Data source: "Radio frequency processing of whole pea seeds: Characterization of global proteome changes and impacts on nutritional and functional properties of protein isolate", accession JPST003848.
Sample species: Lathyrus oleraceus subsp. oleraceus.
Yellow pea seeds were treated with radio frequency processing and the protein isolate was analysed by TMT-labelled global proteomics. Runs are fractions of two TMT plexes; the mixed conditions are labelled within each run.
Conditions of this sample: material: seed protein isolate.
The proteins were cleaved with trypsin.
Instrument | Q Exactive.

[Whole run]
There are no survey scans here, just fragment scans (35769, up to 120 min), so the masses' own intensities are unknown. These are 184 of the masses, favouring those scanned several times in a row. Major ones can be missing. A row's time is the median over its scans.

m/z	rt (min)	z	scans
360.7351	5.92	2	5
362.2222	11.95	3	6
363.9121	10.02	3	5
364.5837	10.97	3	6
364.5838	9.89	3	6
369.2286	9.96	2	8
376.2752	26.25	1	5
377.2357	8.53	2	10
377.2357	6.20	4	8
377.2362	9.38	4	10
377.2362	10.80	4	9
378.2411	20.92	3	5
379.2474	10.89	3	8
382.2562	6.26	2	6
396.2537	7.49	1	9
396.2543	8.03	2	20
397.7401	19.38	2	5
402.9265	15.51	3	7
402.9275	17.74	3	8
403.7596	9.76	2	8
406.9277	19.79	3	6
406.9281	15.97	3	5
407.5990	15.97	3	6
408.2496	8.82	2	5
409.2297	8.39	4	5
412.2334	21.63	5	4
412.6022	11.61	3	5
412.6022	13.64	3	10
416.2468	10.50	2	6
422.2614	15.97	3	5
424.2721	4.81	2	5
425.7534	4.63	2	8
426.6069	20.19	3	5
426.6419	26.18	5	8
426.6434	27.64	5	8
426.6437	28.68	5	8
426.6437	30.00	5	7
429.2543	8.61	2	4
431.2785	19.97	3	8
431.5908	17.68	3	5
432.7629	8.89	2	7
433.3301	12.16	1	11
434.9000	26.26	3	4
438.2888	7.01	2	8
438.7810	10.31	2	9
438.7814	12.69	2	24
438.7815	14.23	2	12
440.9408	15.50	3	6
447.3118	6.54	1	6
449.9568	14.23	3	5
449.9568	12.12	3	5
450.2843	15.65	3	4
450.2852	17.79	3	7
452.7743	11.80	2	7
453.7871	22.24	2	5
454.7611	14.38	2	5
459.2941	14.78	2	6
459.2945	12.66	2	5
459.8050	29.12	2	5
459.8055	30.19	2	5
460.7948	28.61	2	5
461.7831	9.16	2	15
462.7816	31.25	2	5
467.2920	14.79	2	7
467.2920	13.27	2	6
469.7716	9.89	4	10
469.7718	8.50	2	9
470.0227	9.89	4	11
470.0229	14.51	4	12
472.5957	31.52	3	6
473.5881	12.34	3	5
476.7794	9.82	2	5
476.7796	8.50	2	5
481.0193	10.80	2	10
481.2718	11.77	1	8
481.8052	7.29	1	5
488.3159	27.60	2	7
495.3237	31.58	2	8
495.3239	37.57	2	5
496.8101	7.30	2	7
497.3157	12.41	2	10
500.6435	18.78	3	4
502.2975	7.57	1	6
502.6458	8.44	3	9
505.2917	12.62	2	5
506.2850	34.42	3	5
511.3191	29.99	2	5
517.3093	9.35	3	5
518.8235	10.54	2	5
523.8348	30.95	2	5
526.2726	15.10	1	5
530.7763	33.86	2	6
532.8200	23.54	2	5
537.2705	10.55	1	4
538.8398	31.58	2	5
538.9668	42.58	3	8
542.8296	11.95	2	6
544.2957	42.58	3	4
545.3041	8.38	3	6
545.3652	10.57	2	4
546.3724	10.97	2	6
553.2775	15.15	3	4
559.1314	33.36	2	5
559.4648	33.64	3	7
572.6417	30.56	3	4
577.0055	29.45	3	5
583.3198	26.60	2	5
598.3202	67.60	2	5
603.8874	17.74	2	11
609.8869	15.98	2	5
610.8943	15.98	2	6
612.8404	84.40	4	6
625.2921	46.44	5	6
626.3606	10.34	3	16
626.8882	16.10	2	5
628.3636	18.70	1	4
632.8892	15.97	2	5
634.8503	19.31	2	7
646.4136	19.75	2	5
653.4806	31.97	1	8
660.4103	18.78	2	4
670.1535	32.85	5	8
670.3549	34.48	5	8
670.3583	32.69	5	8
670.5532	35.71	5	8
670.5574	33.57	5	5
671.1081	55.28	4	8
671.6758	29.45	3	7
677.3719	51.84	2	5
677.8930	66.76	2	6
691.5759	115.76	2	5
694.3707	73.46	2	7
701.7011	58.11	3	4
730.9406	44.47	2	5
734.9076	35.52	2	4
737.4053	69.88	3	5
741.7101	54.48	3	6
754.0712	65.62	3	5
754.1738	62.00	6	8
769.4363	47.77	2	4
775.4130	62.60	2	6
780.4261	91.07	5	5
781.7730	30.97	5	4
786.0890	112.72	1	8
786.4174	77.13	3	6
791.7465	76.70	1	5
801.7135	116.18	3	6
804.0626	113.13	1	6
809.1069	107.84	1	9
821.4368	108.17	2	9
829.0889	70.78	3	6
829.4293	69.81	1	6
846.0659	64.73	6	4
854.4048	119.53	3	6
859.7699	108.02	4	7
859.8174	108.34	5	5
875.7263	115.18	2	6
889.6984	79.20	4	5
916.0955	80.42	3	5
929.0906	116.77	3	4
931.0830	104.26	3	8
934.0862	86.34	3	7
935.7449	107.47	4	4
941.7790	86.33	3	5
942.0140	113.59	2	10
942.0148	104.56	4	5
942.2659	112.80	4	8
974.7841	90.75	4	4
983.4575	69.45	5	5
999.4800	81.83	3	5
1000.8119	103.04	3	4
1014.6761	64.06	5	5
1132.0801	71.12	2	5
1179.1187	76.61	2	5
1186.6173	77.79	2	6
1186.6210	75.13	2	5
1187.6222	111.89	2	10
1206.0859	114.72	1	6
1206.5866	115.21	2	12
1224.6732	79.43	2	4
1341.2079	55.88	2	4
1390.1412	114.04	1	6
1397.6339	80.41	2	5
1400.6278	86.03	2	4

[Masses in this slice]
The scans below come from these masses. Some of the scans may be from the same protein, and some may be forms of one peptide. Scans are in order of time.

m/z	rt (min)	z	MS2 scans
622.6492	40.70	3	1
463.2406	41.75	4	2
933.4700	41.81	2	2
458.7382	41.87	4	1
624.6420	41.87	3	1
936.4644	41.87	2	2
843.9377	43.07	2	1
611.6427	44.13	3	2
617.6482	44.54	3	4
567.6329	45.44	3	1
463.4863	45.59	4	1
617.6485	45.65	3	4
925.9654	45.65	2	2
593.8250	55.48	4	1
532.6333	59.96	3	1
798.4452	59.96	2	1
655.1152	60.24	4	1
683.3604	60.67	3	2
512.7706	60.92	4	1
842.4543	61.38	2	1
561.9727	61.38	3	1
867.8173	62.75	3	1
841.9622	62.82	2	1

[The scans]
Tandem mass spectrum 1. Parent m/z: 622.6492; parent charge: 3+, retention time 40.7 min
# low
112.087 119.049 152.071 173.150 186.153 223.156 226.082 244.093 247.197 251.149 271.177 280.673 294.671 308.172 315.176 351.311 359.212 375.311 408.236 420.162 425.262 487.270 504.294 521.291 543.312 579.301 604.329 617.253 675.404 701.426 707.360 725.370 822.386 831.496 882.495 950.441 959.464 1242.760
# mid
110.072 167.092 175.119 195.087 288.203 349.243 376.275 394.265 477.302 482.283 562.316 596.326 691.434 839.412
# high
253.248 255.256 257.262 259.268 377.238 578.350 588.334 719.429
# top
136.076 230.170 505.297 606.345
Plausible peptides: unidentified

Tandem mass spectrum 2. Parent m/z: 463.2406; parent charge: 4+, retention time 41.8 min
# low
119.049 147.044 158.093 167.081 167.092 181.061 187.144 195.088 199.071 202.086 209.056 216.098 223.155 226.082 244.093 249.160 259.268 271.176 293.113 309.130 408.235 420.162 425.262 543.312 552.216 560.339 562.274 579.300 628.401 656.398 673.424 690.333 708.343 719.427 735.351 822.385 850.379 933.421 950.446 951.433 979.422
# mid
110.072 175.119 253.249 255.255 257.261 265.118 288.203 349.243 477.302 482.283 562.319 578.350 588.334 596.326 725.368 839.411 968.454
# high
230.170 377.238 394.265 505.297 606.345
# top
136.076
Plausible peptides:
#1 [TMT6plex]-FQTLYENENGHIR 99%
From: a variant or close relative of Vicilin 47k (vc-2, D3VNE0)
Matched peaks: y(1) 175.119; y(2) 288.203; y(3) 425.262; y(4) 482.283; y(5) 596.326; y(6) 725.368; y(7) 839.411; y(8) 968.454; b(1) 377.238; b(2) 505.297; b(3) 606.345; b(4) 719.427; y(1)-NH3 158.093; y(2)-NH3 271.176; y(3)-NH3 408.235; y(5)-NH3 579.300; y(6)-NH3 708.343; y(7)-NH3 822.385; y(8)-H2O 950.446; y(8)-NH3 951.433; b(3)-H2O 588.334; a(1) 349.243; a(2) 477.302; a(3) 578.350; int GH-CO 167.092; int GH 195.088; int EN-CO 216.098; int EN-H2O 226.082; int EN 244.093; int YE-CO 265.118; int YE 293.113; int NGH 309.130; imm H 110.072; imm Y 136.076; whole tag 230.170

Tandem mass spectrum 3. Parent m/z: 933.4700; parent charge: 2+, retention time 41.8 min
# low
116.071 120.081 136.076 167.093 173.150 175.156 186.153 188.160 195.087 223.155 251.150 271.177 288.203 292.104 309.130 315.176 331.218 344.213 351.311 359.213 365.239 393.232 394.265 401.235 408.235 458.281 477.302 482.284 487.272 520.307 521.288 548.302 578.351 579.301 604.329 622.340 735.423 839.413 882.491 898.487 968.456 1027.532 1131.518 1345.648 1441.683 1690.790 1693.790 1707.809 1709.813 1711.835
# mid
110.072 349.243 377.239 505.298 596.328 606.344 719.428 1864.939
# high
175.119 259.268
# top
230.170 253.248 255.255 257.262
Plausible peptides: no confident match

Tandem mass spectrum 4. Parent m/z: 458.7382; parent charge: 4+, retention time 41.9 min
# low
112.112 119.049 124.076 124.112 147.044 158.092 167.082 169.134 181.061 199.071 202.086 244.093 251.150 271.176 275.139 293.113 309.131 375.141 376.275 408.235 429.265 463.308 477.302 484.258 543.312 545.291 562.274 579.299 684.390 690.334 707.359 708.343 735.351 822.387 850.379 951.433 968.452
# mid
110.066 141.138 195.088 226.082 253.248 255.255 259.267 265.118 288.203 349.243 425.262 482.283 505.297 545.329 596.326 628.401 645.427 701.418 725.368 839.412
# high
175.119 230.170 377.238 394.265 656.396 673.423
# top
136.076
Compared with scan 2, this peptide measures about 18.01 Da lighter. The peaks in common include that scan's y(1), y(2), y(3), y(4), y(5), y(6), y(7) and y(8). Moved by the same mass: that scan's b(4) to 701.418.
Plausible peptides:
#1 [TMT6plex]-FQT[Dehydrated]LYENENGHIR 85%
From: a variant or close relative of Vicilin 47k (vc-2, D3VNE0)
Matched peaks: y(1) 175.119; y(2) 288.203; y(3) 425.262; y(4) 482.283; y(5) 596.326; y(6) 725.368; y(7) 839.412; y(8) 968.452; b(1) 377.238; b(2) 505.297; b(4) 701.418; y(1)-NH3 158.092; y(2)-NH3 271.176; y(3)-NH3 408.235; y(5)-NH3 579.299; y(6)-H2O 707.359; y(6)-NH3 708.343; y(7)-NH3 822.387; y(8)-NH3 951.433; b(4)-NH3 684.390; a(1) 349.243; a(2) 477.302; a(4) 673.423; int GH 195.088; int EN-H2O 226.082; int EN 244.093; int HI 251.150; int YE-CO 265.118; int YE 293.113; int NGH 309.131; imm Y 136.076; whole tag 230.170

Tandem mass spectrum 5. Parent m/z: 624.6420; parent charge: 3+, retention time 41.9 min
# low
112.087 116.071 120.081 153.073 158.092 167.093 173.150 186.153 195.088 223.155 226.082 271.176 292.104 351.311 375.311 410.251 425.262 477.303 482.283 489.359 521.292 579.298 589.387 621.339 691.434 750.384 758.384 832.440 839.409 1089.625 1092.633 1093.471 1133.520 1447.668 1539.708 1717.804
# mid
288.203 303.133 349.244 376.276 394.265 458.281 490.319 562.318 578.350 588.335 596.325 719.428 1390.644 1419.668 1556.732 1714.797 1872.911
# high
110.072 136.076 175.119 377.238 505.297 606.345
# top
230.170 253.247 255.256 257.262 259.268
Against scan 2, this peptide measures about 21.97 Da heavier. Shared peaks include scan 2's b(3), b(4), y(1), y(2), y(3), y(4), y(5) and y(7).
Plausible peptides:
#1 [TMT6plex]-FQTLYENENGHIR and a sodium ion in place of a proton (+21.982 Da), position not fixed by the fragments 90%
From: a variant or close relative of Vicilin 47k (vc-2, D3VNE0)
Matched peaks: y(1) 175.119; y(2) 288.203; y(3) 425.262; y(4) 482.283; y(5) 596.325; y(7) 839.409; b(1) 377.238; b(2) 505.297; b(3) 606.345; b(4) 719.428; b(9) 1390.644; b(10) 1447.668; y(1)-NH3 158.092; y(2)-NH3 271.176; y(5)-NH3 579.298; b(3)-H2O 588.335; a(1) 349.244; a(2) 477.303; a(3) 578.350; a(4) 691.434; a(10) 1419.668; imm H 110.072; imm R-NH3 112.087; imm F 120.081; imm Y 136.076; whole tag 230.170

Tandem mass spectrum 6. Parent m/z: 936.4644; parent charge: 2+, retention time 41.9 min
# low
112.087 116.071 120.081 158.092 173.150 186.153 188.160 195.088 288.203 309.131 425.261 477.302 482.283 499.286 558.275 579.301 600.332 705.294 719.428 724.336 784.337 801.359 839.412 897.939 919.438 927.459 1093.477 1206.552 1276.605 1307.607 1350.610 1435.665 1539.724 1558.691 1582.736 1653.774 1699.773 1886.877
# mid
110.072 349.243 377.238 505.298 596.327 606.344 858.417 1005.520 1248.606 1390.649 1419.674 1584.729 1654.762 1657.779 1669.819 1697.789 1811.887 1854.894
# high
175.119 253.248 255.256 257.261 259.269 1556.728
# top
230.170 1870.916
Same neutral mass as scan 5, at another charge and at about the same time. The peaks in common include scan 5's b(4), b(9), y(1), y(2), y(3), y(4), y(5) and y(7).
Plausible peptides:
#1 [TMT6plex]-FQTLYENENGHIR with a sodium ion in place of a proton (+21.982 Da); the site is not settled 90%
From: a variant or close relative of Vicilin 47k (vc-2, D3VNE0)
Matched peaks: y(1) 175.119; y(2) 288.203; y(3) 425.261; y(4) 482.283; y(5) 596.327; y(7) 839.412; b(1) 377.238; b(2) 505.298; b(3) 606.344; b(4) 719.428; b(8) 1276.605; b(9) 1390.649; b(11) 1584.729; y(1)-NH3 158.092; y(5)-NH3 579.301; y(11)-NH3 1350.610; a(1) 349.243; a(2) 477.302; a(8) 1248.606; a(11) 1556.728; precursor-H2O^2+ 927.459; int NGH 309.131; imm H 110.072; imm R-NH3 112.087; imm F 120.081; whole tag 230.170

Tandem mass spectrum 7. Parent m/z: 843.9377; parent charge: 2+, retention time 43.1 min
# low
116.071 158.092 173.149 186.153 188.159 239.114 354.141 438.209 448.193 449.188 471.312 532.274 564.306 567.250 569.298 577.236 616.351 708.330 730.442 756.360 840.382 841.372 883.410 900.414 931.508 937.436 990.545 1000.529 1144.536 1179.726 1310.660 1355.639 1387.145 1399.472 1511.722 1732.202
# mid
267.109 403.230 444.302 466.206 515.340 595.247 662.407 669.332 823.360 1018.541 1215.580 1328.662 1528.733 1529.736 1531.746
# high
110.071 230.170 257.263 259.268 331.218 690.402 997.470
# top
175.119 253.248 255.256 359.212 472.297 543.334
Plausible peptides:
#1 [TMT6plex]-ELAFPGSSHEIDR 99%
From: a variant or close relative of Vicilin 47k (vc-2, D3VNE0)
Matched peaks: y(1) 175.119; y(3) 403.230; y(4) 532.274; y(5) 669.332; y(6) 756.360; y(8) 900.414; y(9) 997.470; y(10) 1144.536; y(11) 1215.580; y(12) 1328.662; b(1) 359.212; b(2) 472.297; b(3) 543.334; b(4) 690.402; b(7) 931.508; b(8) 1018.541; y(1)-NH3 158.092; y(12)-H2O 1310.660; b(8)-H2O 1000.529; b(9)-H2O^2+ 569.298; a(1) 331.218; a(2) 444.302; a(3) 515.340; a(4) 662.407; a(8) 990.545; int HE-CO 239.114; int HE 267.109; int SHE 354.141; int PGSSH 466.206; int PGSSHE 595.247; imm H 110.071; whole tag 230.170

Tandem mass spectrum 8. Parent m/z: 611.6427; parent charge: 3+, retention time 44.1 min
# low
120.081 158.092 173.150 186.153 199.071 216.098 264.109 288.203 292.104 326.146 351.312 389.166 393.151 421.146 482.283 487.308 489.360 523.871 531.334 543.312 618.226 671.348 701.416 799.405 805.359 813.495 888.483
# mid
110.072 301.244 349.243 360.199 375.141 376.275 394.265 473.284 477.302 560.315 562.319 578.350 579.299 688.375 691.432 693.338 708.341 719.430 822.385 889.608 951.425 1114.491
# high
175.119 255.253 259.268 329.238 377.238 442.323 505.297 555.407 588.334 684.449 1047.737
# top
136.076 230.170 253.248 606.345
Against scan 2, this peptide measures about 17.03 Da lighter. The peaks in common include scan 2's b(1), b(2), b(3), b(4), y(1), y(2) and y(4). Shifted by that mass: scan 2's y(5) to 579.299, y(6) to 708.341, y(7) to 822.385, y(8) to 951.425.
Plausible peptides:
#1 [TMT6plex]-FQTLYENEN[Ammonia-loss]GHIR 70%
From: a variant or close relative of Vicilin 47k (vc-2, D3VNE0), if the peptide is right
Matched peaks: y(1) 175.119; y(2) 288.203; y(4) 482.283; y(5) 579.299; y(6) 708.341; y(7) 822.385; y(8) 951.425; y(9) 1114.491; b(1) 377.238; b(2) 505.297; b(3) 606.345; b(4) 719.430; y(1)-NH3 158.092; y(7)-NH3 805.359; b(3)-H2O 588.334; b(4)-H2O 701.416; a(1) 349.243; a(2) 477.302; a(3) 578.350; a(4) 691.432; int N[Ammonia-loss]GH 292.104; int EN[Ammonia-loss]GH 421.146; imm H 110.072; imm F 120.081; imm Y 136.076; whole tag 230.170

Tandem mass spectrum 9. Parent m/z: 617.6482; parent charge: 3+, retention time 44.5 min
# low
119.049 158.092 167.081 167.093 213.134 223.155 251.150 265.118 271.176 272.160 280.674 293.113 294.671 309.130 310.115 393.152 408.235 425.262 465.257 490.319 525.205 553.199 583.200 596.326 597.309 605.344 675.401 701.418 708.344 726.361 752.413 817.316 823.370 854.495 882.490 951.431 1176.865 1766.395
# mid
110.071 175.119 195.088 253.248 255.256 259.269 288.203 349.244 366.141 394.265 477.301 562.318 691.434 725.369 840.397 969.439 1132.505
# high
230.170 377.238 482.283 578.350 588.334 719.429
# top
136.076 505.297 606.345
Against scan 2, this peptide measures about 0.99 Da heavier. Shared peaks include scan 2's b(1), b(2), b(3), b(4), y(1), y(2), y(3) and y(4). Moved by the same mass: scan 2's y(5) to 597.309, y(7) to 840.397, y(8) to 969.439.
Plausible peptides:
#1 [TMT6plex]-FQTLYENEN[Deamidated]GHIR 80%
#2 [TMT6plex]-FQTLYEN[Deamidated]ENGHIR 20%
Positional isomers that this scan does not fully resolve.
From: a variant or close relative of Vicilin 47k (vc-2, D3VNE0)
Matched peaks for the leading candidate: y(1) 175.119; y(2) 288.203; y(3) 425.262; y(3)^2+ 213.134; y(4) 482.283; y(5) 597.309; y(7) 840.397; y(8) 969.439; y(9) 1132.505; b(1) 377.238; b(2) 505.297; b(3) 606.345; b(4) 719.429; b(5) 882.490; y(1)-NH3 158.092; y(2)-NH3 271.176; y(3)-NH3 408.235; y(4)-NH3 465.257; y(6)-H2O 708.344; y(7)-NH3 823.370; y(8)-H2O 951.431; b(3)-H2O 588.334; b(4)-H2O 701.418; a(1) 349.244; a(2) 477.301; a(3) 578.350; a(4) 691.434; a(5) 854.495; int GH-CO 167.093; int GH 195.088; int HI-CO 223.155; int HI 251.150; int YE-CO 265.118; int YE 293.113; int N[Deamidated]GH 310.115; imm H 110.071; imm Y 136.076; whole tag 230.170

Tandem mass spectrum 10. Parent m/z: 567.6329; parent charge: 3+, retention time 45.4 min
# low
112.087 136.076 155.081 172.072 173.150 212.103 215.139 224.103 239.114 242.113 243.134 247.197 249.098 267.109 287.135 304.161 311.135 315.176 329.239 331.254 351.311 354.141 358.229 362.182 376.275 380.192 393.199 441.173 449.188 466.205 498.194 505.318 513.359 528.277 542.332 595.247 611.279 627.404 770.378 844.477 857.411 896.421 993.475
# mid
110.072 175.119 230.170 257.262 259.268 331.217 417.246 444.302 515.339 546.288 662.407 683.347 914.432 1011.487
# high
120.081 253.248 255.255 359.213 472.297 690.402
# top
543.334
Plausible peptides: none found

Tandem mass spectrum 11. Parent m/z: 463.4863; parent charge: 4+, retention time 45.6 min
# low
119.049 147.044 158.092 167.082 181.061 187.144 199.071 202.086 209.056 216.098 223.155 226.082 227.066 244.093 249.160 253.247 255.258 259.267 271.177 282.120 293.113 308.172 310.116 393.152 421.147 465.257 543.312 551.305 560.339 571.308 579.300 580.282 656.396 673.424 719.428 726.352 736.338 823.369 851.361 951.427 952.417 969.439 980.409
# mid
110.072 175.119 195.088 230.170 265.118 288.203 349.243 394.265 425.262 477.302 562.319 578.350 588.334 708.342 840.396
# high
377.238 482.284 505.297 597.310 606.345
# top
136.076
Compared with scan 2, this peptide measures about 0.98 Da heavier. Shared peaks include that scan's b(1), b(2), b(3), b(4), y(1), y(2), y(3) and y(4). Moved by the same mass: scan 2's y(5) to 597.310, y(6) to 726.352, y(7) to 840.396, y(8) to 969.439.
Plausible peptides:
#1 [TMT6plex]-FQTLYENEN[Deamidated]GHIR 99%
From: a variant or close relative of Vicilin 47k (vc-2, D3VNE0)
Matched peaks: y(1) 175.119; y(2) 288.203; y(3) 425.262; y(4) 482.284; y(5) 597.310; y(6) 726.352; y(7) 840.396; y(8) 969.439; b(1) 377.238; b(2) 505.297; b(3) 606.345; b(4) 719.428; y(1)-NH3 158.092; y(2)-NH3 271.177; y(4)-NH3 465.257; y(5)-NH3 580.282; y(6)-H2O 708.342; y(7)-NH3 823.369; y(8)-H2O 951.427; y(8)-NH3 952.417; b(3)-H2O 588.334; a(1) 349.243; a(2) 477.302; a(3) 578.350; int GH 195.088; int EN-CO 216.098; int EN-H2O 226.082; int EN 244.093; int YE-CO 265.118; int YE 293.113; int GHI 308.172; int N[Deamidated]GH 310.116; imm H 110.072; imm Y 136.076; whole tag 230.170

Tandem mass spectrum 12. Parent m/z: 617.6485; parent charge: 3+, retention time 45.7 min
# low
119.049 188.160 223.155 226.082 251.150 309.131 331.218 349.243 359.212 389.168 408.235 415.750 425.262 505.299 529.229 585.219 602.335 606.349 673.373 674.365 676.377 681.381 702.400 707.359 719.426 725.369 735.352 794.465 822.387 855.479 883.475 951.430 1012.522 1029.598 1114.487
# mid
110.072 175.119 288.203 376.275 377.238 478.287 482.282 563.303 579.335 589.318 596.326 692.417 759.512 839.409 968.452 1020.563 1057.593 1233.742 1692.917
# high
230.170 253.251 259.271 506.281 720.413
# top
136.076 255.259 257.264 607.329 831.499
Same neutral mass as scan 11, at another charge and at about the same time. A modification may sit on another residue here, which would move the fragments between the two sites. Recurring here: that scan's b(1), y(1), y(2), y(3) and y(4).
Plausible peptides:
#1 [TMT6plex]-FQ[Deamidated]TLYENENGHIR 99%
From: a variant or close relative of Vicilin 47k (vc-2, D3VNE0)
Matched peaks: y(1) 175.119; y(2) 288.203; y(3) 425.262; y(4) 482.282; y(5) 596.326; y(6) 725.369; y(7) 839.409; y(8) 968.452; b(1) 377.238; b(2) 506.281; b(3) 607.329; b(4) 720.413; b(5) 883.475; b(6) 1012.522; y(3)-NH3 408.235; y(6)-H2O 707.359; y(7)-NH3 822.387; y(8)-NH3 951.430; y(9)-NH3 1114.487; b(3)-H2O 589.318; b(4)-H2O 702.400; a(1) 349.243; a(2) 478.287; a(3) 579.335; a(4) 692.417; a(5) 855.479; int HI-CO 223.155; int HI 251.150; int NGH 309.131; imm H 110.072; imm Y 136.076; whole tag 230.170

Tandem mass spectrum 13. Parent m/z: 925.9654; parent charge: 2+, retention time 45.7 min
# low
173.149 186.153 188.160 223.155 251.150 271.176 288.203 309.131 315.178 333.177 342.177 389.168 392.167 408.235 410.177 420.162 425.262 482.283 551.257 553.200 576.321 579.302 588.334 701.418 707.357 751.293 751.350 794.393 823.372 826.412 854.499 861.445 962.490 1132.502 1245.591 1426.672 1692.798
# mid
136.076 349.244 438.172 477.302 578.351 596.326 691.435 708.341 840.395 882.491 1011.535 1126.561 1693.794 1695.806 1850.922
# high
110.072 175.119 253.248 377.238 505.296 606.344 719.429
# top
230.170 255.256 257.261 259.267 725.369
The same neutral mass as scan 11, in a different charge state and at about the same time. A modification may sit on another residue here, which would move the fragments between the two sites. The peaks in common include that scan's b(2), b(3), b(4), y(1), y(2), y(3), y(4) and y(7).
Plausible peptides:
#1 [TMT6plex]-FQTLYEN[Deamidated]ENGHIR 99%
From: a variant or close relative of Vicilin 47k (vc-2, D3VNE0)
Matched peaks: y(1) 175.119; y(2) 288.203; y(3) 425.262; y(4) 482.283; y(5) 596.326; y(6) 725.369; y(7) 840.395; y(9) 1132.502; y(10) 1245.591; b(1) 377.238; b(2) 505.296; b(3) 606.344; b(4) 719.429; b(5) 882.491; b(6) 1011.535; b(7) 1126.561; b(10) 1426.672; y(2)-NH3 271.176; y(3)-NH3 408.235; y(5)-NH3 579.302; y(6)-H2O 707.357; y(6)-NH3 708.341; y(7)-NH3 823.372; b(3)-H2O 588.334; b(4)-H2O 701.418; a(1) 349.244; a(2) 477.302; a(3) 578.351; a(4) 691.435; a(5) 854.499; precursor 1850.922; int HI-CO 223.155; int HI 251.150; int NGH 309.131; int ENGH 438.172; imm H 110.072; imm Y 136.076; whole tag 230.170

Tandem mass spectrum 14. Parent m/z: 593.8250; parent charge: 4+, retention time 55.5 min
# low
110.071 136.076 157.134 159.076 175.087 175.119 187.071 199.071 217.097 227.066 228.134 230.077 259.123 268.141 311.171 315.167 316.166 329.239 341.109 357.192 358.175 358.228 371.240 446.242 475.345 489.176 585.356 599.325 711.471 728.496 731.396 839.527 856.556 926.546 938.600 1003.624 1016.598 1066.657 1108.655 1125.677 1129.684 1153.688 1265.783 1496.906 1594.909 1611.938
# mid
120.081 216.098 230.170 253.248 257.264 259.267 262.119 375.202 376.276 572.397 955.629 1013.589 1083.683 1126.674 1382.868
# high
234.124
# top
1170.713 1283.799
Plausible peptides:
#1 NFLAGEEDNVISQVQRPVK[TMT6plex] 99%
From: a variant or close relative of Vicilin 47k (vc-2, D3VNE0)
Matched peaks: y(1) 376.276; y(2) 475.345; y(3) 572.397; y(4) 728.496; y(5) 856.556; y(6) 955.629; y(7) 1083.683; y(8) 1170.713; y(9) 1283.799; y(10) 1382.868; y(11) 1496.906; y(12) 1611.938; b(2) 262.119; b(3) 375.202; b(4) 446.242; y(4)-NH3 711.471; y(5)-NH3 839.527; y(6)-NH3 938.600; y(7)-NH3 1066.657; y(8)-NH3 1153.688; y(9)-H2O 1265.783; y(12)-NH3 1594.909; b(3)-H2O 357.192; b(3)-NH3 358.175; a(2) 234.124; int GE-CO 159.076; int GE 187.071; int SQ 216.098; int QV 228.134; int DN 230.077; int SQV 315.167; imm F 120.081; whole tag 230.170

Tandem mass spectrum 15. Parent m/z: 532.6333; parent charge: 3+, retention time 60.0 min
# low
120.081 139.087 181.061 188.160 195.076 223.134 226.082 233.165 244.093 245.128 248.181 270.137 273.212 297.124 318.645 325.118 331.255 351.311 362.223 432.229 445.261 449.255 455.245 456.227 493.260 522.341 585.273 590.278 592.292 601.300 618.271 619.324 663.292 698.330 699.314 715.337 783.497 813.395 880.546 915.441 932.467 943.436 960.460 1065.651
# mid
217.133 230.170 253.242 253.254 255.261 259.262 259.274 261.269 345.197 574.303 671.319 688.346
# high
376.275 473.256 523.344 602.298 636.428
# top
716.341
Plausible peptides:
#1 [TMT6plex]-DQENPFIFK[TMT6plex] 99%
From: a variant or close relative of Vicilin 47k (vc-2, D3VNE0)
Matched peaks: y(1) 376.275; y(2) 523.344; y(3) 636.428; y(4) 783.497; y(5) 880.546; b(1) 345.197; b(2) 473.256; b(3) 602.298; b(4) 716.341; b(5) 813.395; b(6) 960.460; b(2)-H2O 455.245; b(2)-NH3 456.227; b(3)-NH3 585.273; b(4)-H2O 698.330; b(4)-NH3 699.314; b(6)-NH3 943.436; a(2) 445.261; a(3) 574.303; a(4) 688.346; a(6) 932.467; int PF-CO 217.133; int EN-H2O 226.082; int EN 244.093; int PF 245.128; imm F 120.081; whole tag 230.170

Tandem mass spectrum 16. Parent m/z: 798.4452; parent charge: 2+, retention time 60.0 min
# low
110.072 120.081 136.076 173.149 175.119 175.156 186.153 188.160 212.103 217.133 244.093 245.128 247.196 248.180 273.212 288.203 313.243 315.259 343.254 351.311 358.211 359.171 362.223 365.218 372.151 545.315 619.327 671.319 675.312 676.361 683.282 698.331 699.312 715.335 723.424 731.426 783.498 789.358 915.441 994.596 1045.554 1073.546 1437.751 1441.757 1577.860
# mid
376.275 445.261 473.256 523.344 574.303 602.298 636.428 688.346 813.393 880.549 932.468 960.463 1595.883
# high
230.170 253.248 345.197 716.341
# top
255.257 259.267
Same neutral mass as scan 15, in a different charge state and at about the same time. The peaks in common include that scan's b(4), b(5), b(6), y(1), y(2), y(3), y(4) and y(5).
Plausible peptides:
#1 [TMT6plex]-DQENPFIFK[TMT6plex] 99%
From: a variant or close relative of Vicilin 47k (vc-2, D3VNE0)
Matched peaks: y(1) 376.275; y(2) 523.344; y(3) 636.428; y(4) 783.498; y(5) 880.549; y(6) 994.596; b(1) 345.197; b(2) 473.256; b(3) 602.298; b(4) 716.341; b(5) 813.393; b(6) 960.463; b(7) 1073.546; b(4)-H2O 698.331; b(4)-NH3 699.312; a(2) 445.261; a(3) 574.303; a(4) 688.346; a(6) 932.468; a(7) 1045.554; precursor 1595.883; int PFI 358.211; int NPF 359.171; int QEN 372.151; imm F 120.081; whole tag 230.170

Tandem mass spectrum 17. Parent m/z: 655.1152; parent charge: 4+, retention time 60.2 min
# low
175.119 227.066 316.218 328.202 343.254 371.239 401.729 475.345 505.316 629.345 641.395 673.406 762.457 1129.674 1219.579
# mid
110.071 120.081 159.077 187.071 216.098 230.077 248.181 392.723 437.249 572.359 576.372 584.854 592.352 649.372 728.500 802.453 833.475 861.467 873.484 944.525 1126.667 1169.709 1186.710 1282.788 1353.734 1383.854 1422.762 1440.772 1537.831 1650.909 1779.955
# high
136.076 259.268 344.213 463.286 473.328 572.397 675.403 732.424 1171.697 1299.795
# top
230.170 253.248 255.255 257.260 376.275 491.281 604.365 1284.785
Plausible peptides: unknown

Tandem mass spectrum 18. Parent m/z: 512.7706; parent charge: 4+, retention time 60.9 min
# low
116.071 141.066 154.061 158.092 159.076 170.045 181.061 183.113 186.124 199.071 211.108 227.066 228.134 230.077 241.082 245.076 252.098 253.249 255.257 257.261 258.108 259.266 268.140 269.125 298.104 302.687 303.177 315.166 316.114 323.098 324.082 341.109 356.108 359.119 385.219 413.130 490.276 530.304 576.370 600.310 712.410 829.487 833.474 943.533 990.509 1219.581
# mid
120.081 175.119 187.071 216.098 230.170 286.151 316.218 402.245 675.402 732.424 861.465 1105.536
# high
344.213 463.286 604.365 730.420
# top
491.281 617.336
Plausible peptides:
#1 [TMT6plex]-NFLAGEEDNVISQVQR 99%
From: a variant or close relative of Vicilin 47k (vc-2, D3VNE0)
Matched peaks: y(1) 175.119; y(2) 303.177; y(3) 402.245; y(4) 530.304; y(5) 617.336; y(6) 730.420; y(7) 829.487; y(8) 943.533; b(1) 344.213; b(2) 491.281; b(3) 604.365; b(4) 675.402; b(5) 732.424; b(6) 861.465; b(7) 990.509; b(8) 1105.536; b(9) 1219.581; y(1)-NH3 158.092; y(2)-NH3 286.151; y(3)-NH3 385.219; y(5)-NH3 600.310; y(6)-H2O 712.410; a(1) 316.218; a(2) 463.286; a(3) 576.370; a(6) 833.474; int GE-CO 159.076; int GE 187.071; int SQ 216.098; int ED-H2O 227.066; int QV 228.134; int DN 230.077; int ED 245.076; int AGE 258.108; int GEE-H2O 298.104; int SQV 315.166; int GEE 316.114; int EDN-H2O 341.109; int EDN 359.119; imm F 120.081; whole tag 230.170

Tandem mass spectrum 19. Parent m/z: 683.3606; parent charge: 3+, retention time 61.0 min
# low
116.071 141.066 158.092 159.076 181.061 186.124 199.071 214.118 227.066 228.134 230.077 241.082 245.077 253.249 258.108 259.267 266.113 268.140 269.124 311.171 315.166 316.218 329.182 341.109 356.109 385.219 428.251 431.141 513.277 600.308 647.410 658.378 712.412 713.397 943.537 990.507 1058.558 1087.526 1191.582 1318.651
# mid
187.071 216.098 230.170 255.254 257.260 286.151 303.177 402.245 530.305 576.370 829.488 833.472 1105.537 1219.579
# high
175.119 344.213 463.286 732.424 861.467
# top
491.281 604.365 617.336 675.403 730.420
Same neutral mass as scan 18, in a different charge state and at about the same time. Recurring here: that scan's y(1), y(2), y(3), y(4), y(5), y(6), y(7) and y(8).
Plausible peptides:
#1 [TMT6plex]-NFLAGEEDNVISQVQR 99%
From: a variant or close relative of Vicilin 47k (vc-2, D3VNE0)
Matched peaks: y(1) 175.119; y(2) 303.177; y(3) 402.245; y(4) 530.305; y(5) 617.336; y(6) 730.420; y(7) 829.488; y(8) 943.537; y(9) 1058.558; b(1) 344.213; b(2) 491.281; b(3) 604.365; b(4) 675.403; b(5) 732.424; b(6) 861.467; b(7) 990.507; b(8) 1105.537; b(9) 1219.579; b(10) 1318.651; y(1)-NH3 158.092; y(2)-NH3 286.151; y(3)-NH3 385.219; y(4)-NH3 513.277; y(5)-NH3 600.308; y(6)-H2O 712.412; y(6)-NH3 713.397; b(4)-NH3 658.378; b(8)-H2O 1087.526; a(1) 316.218; a(2) 463.286; a(3) 576.370; a(4) 647.410; a(6) 833.472; a(9) 1191.582; int GE-CO 159.076; int NV-CO 186.124; int GE 187.071; int NV 214.118; int SQ 216.098; int ED-H2O 227.066; int QV 228.134; int DN 230.077; int ED 245.077; int AGE 258.108; int ISQ-H2O 311.171; int SQV 315.166; int ISQ 329.182; int VISQ 428.251; int GEED 431.141; whole tag 230.170

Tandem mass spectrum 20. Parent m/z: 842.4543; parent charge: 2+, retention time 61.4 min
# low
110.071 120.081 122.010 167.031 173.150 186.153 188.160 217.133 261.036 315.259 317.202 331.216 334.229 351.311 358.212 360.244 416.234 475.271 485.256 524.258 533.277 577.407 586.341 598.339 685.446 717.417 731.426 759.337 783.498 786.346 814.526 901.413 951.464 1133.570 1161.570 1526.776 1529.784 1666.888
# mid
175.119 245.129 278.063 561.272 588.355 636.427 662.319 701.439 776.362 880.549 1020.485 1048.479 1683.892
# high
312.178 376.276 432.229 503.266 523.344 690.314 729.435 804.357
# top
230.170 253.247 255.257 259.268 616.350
Against scan 15, the neutral mass is about 88.02 Da heavier. Recurring here: scan 15's y(1), y(2), y(3), y(4) and y(5). Shifted by that mass: scan 15's b(2) to 561.272 (b(3) here), b(3) to 690.314 (b(4) here), b(4) to 804.357 (b(5) here), b(5) to 901.413 (b(6) here), b(6) to 1048.479 (b(7) here).
Plausible peptides:
#1 [TMT6plex]-SDQ[Deamidated]ENPFIFK[TMT6plex] 99%
From: a variant or close relative of Vicilin 47k (vc-2, D3VNE0)
Matched peaks: y(1) 376.276; y(2) 523.344; y(3) 636.427; y(4) 783.498; y(5) 880.549; b(1) 317.202; b(2) 432.229; b(3) 561.272; b(4) 690.314; b(5) 804.357; b(6) 901.413; b(7) 1048.479; b(8) 1161.570; b(5)-H2O 786.346; a(3) 533.277; a(4) 662.319; a(5) 776.362; a(7) 1020.485; a(8) 1133.570; precursor 1683.892; int PFI 358.212; imm F 120.081; whole tag 230.170

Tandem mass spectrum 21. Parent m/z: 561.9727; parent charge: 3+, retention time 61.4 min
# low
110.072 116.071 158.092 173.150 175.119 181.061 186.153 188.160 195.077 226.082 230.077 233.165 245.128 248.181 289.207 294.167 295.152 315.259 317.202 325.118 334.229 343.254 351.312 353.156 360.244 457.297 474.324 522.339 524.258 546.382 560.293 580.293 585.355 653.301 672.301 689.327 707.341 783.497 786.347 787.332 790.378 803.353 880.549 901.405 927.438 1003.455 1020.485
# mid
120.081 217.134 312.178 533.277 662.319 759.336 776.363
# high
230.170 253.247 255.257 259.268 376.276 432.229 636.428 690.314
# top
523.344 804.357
Plausible peptides:
#1 [TMT6plex]-SDQEN[Deamidated]PFIFK[TMT6plex] 40%
#2 [TMT6plex]-SDQ[Deamidated]ENPFIFK[TMT6plex] 40%
Positional isomers that this scan does not fully resolve.
From: a variant or close relative of Vicilin 47k (vc-2, D3VNE0)
Matched peaks for the leading candidate: y(1) 376.276; y(2) 523.344; y(3) 636.428; y(4) 783.497; y(5) 880.549; b(1) 317.202; b(2) 432.229; b(3) 560.293; b(4) 689.327; b(5) 804.357; b(6) 901.405; b(4)-NH3 672.301; b(5)-H2O 786.347; b(5)-NH3 787.332; a(1) 289.207; a(5) 776.363; int PF-CO 217.134; int PF 245.128; imm F 120.081; whole tag 230.170

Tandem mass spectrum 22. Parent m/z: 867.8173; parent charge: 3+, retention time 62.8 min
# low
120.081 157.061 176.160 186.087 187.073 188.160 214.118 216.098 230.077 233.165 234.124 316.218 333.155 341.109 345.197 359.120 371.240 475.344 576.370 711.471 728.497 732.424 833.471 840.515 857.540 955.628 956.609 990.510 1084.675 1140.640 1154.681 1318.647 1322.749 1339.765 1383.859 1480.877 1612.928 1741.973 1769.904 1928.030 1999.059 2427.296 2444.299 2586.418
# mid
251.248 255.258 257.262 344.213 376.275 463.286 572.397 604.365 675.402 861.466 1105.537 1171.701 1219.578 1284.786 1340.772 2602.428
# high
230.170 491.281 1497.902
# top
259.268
Against scan 14, the neutral mass is about 229.16 Da heavier. Shared peaks include that scan's y(1), y(2), y(3), y(4) and y(6). Moved by the same mass: that scan's b(2) to 491.281, b(3) to 604.365, b(4) to 675.402.
Plausible peptides:
#1 [TMT6plex]-NFLAGEEDNVISQVQRPVK[TMT6plex] 99%
From: a variant or close relative of Vicilin 47k (vc-2, D3VNE0)
Matched peaks: y(1) 376.275; y(2) 475.344; y(3) 572.397; y(4) 728.497; y(6) 955.628; b(1) 344.213; b(2) 491.281; b(3) 604.365; b(4) 675.402; b(5) 732.424; b(6) 861.466; b(7) 990.510; b(8) 1105.537; b(9) 1219.578; b(10) 1318.647; y(4)-NH3 711.471; a(1) 316.218; a(2) 463.286; a(3) 576.370; a(6) 833.471; int EDN-H2O 341.109; int EDN 359.120; imm F 120.081; whole tag 230.170

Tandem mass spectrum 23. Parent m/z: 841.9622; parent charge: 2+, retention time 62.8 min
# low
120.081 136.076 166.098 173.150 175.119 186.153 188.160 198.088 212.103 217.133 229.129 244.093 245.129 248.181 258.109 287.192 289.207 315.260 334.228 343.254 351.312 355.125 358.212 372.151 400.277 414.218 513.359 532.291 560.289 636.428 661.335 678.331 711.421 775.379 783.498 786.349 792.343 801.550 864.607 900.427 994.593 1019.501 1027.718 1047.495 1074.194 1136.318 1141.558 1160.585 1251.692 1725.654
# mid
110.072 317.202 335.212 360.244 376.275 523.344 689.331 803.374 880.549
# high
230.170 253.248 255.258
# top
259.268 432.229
Against scan 20, this peptide measures about 0.98 Da lighter. The peaks in common include that scan's b(1), b(2), y(1), y(2), y(3), y(4) and y(5). Moved by the same mass: that scan's b(3) to 560.289, b(4) to 689.331, b(5) to 803.374, b(6) to 900.427, b(7) to 1047.495.
Plausible peptides:
#1 [TMT6plex]-SDQENPFIFK[TMT6plex] 99%
From: a variant or close relative of Vicilin 47k (vc-2, D3VNE0)
Matched peaks: y(1) 376.275; y(2) 523.344; y(3) 636.428; y(4) 783.498; y(5) 880.549; y(6) 994.593; y(8) 1251.692; b(1) 317.202; b(2) 432.229; b(3) 560.289; b(4) 689.331; b(5) 803.374; b(6) 900.427; b(7) 1047.495; b(8) 1160.585; b(2)-H2O 414.218; b(5)-NH3 786.349; a(1) 289.207; a(3) 532.291; a(4) 661.335; a(5) 775.379; a(7) 1019.501; int PFI 358.212; int QEN 372.151; imm F 120.081; whole tag 230.170

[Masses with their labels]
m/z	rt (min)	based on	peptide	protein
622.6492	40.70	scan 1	unknown	-
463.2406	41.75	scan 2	[TMT6plex]-FQTLYENENGHIR	a variant or close relative of vc-2
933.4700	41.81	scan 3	unknown	-
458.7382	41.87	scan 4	[TMT6plex]-FQT[Dehydrated]LYENENGHIR	a variant or close relative of vc-2
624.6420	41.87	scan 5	[TMT6plex]-FQTLYENENGHIR + a sodium ion in place of a proton (+21.982 Da) (site open)	a variant or close relative of vc-2
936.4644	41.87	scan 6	[TMT6plex]-FQTLYENENGHIR with a sodium ion in place of a proton (+21.982 Da); the site is not settled	a variant or close relative of vc-2
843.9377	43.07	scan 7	[TMT6plex]-ELAFPGSSHEIDR	a variant or close relative of vc-2
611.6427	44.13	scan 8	[TMT6plex]-FQTLYENEN[Ammonia-loss]GHIR (uncertain)	a variant or close relative of vc-2, if the peptide is right
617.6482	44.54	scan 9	[TMT6plex]-FQTLYENEN[Deamidated]GHIR (site uncertain)	a variant or close relative of vc-2
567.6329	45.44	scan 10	unknown	-
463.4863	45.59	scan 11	[TMT6plex]-FQTLYENEN[Deamidated]GHIR	a variant or close relative of vc-2
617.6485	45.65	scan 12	[TMT6plex]-FQ[Deamidated]TLYENENGHIR	a variant or close relative of vc-2
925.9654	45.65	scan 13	[TMT6plex]-FQTLYEN[Deamidated]ENGHIR	a variant or close relative of vc-2
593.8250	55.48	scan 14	NFLAGEEDNVISQVQRPVK[TMT6plex]	a variant or close relative of vc-2
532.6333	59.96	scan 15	[TMT6plex]-DQENPFIFK[TMT6plex]	a variant or close relative of vc-2
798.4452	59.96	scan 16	[TMT6plex]-DQENPFIFK[TMT6plex]	a variant or close relative of vc-2
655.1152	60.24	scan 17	unknown	-
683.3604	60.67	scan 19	[TMT6plex]-NFLAGEEDNVISQVQR	a variant or close relative of vc-2
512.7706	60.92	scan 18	[TMT6plex]-NFLAGEEDNVISQVQR	a variant or close relative of vc-2
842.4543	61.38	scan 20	[TMT6plex]-SDQ[Deamidated]ENPFIFK[TMT6plex]	a variant or close relative of vc-2
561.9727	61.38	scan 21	[TMT6plex]-SDQEN[Deamidated]PFIFK[TMT6plex] (site uncertain)	a variant or close relative of vc-2
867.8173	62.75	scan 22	[TMT6plex]-NFLAGEEDNVISQVQRPVK[TMT6plex]	a variant or close relative of vc-2
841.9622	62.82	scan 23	[TMT6plex]-SDQENPFIFK[TMT6plex]	a variant or close relative of vc-2

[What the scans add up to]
- Scans 2, 4, 5, 6, 7, 9, 11, 12, 13, 14, 15, 16, 18, 19, 20, 21, 22 and 23: 6 peptides of Vicilin 47k (vc-2, D3VNE0) or of its close relatives. Scan 8 may belong here too.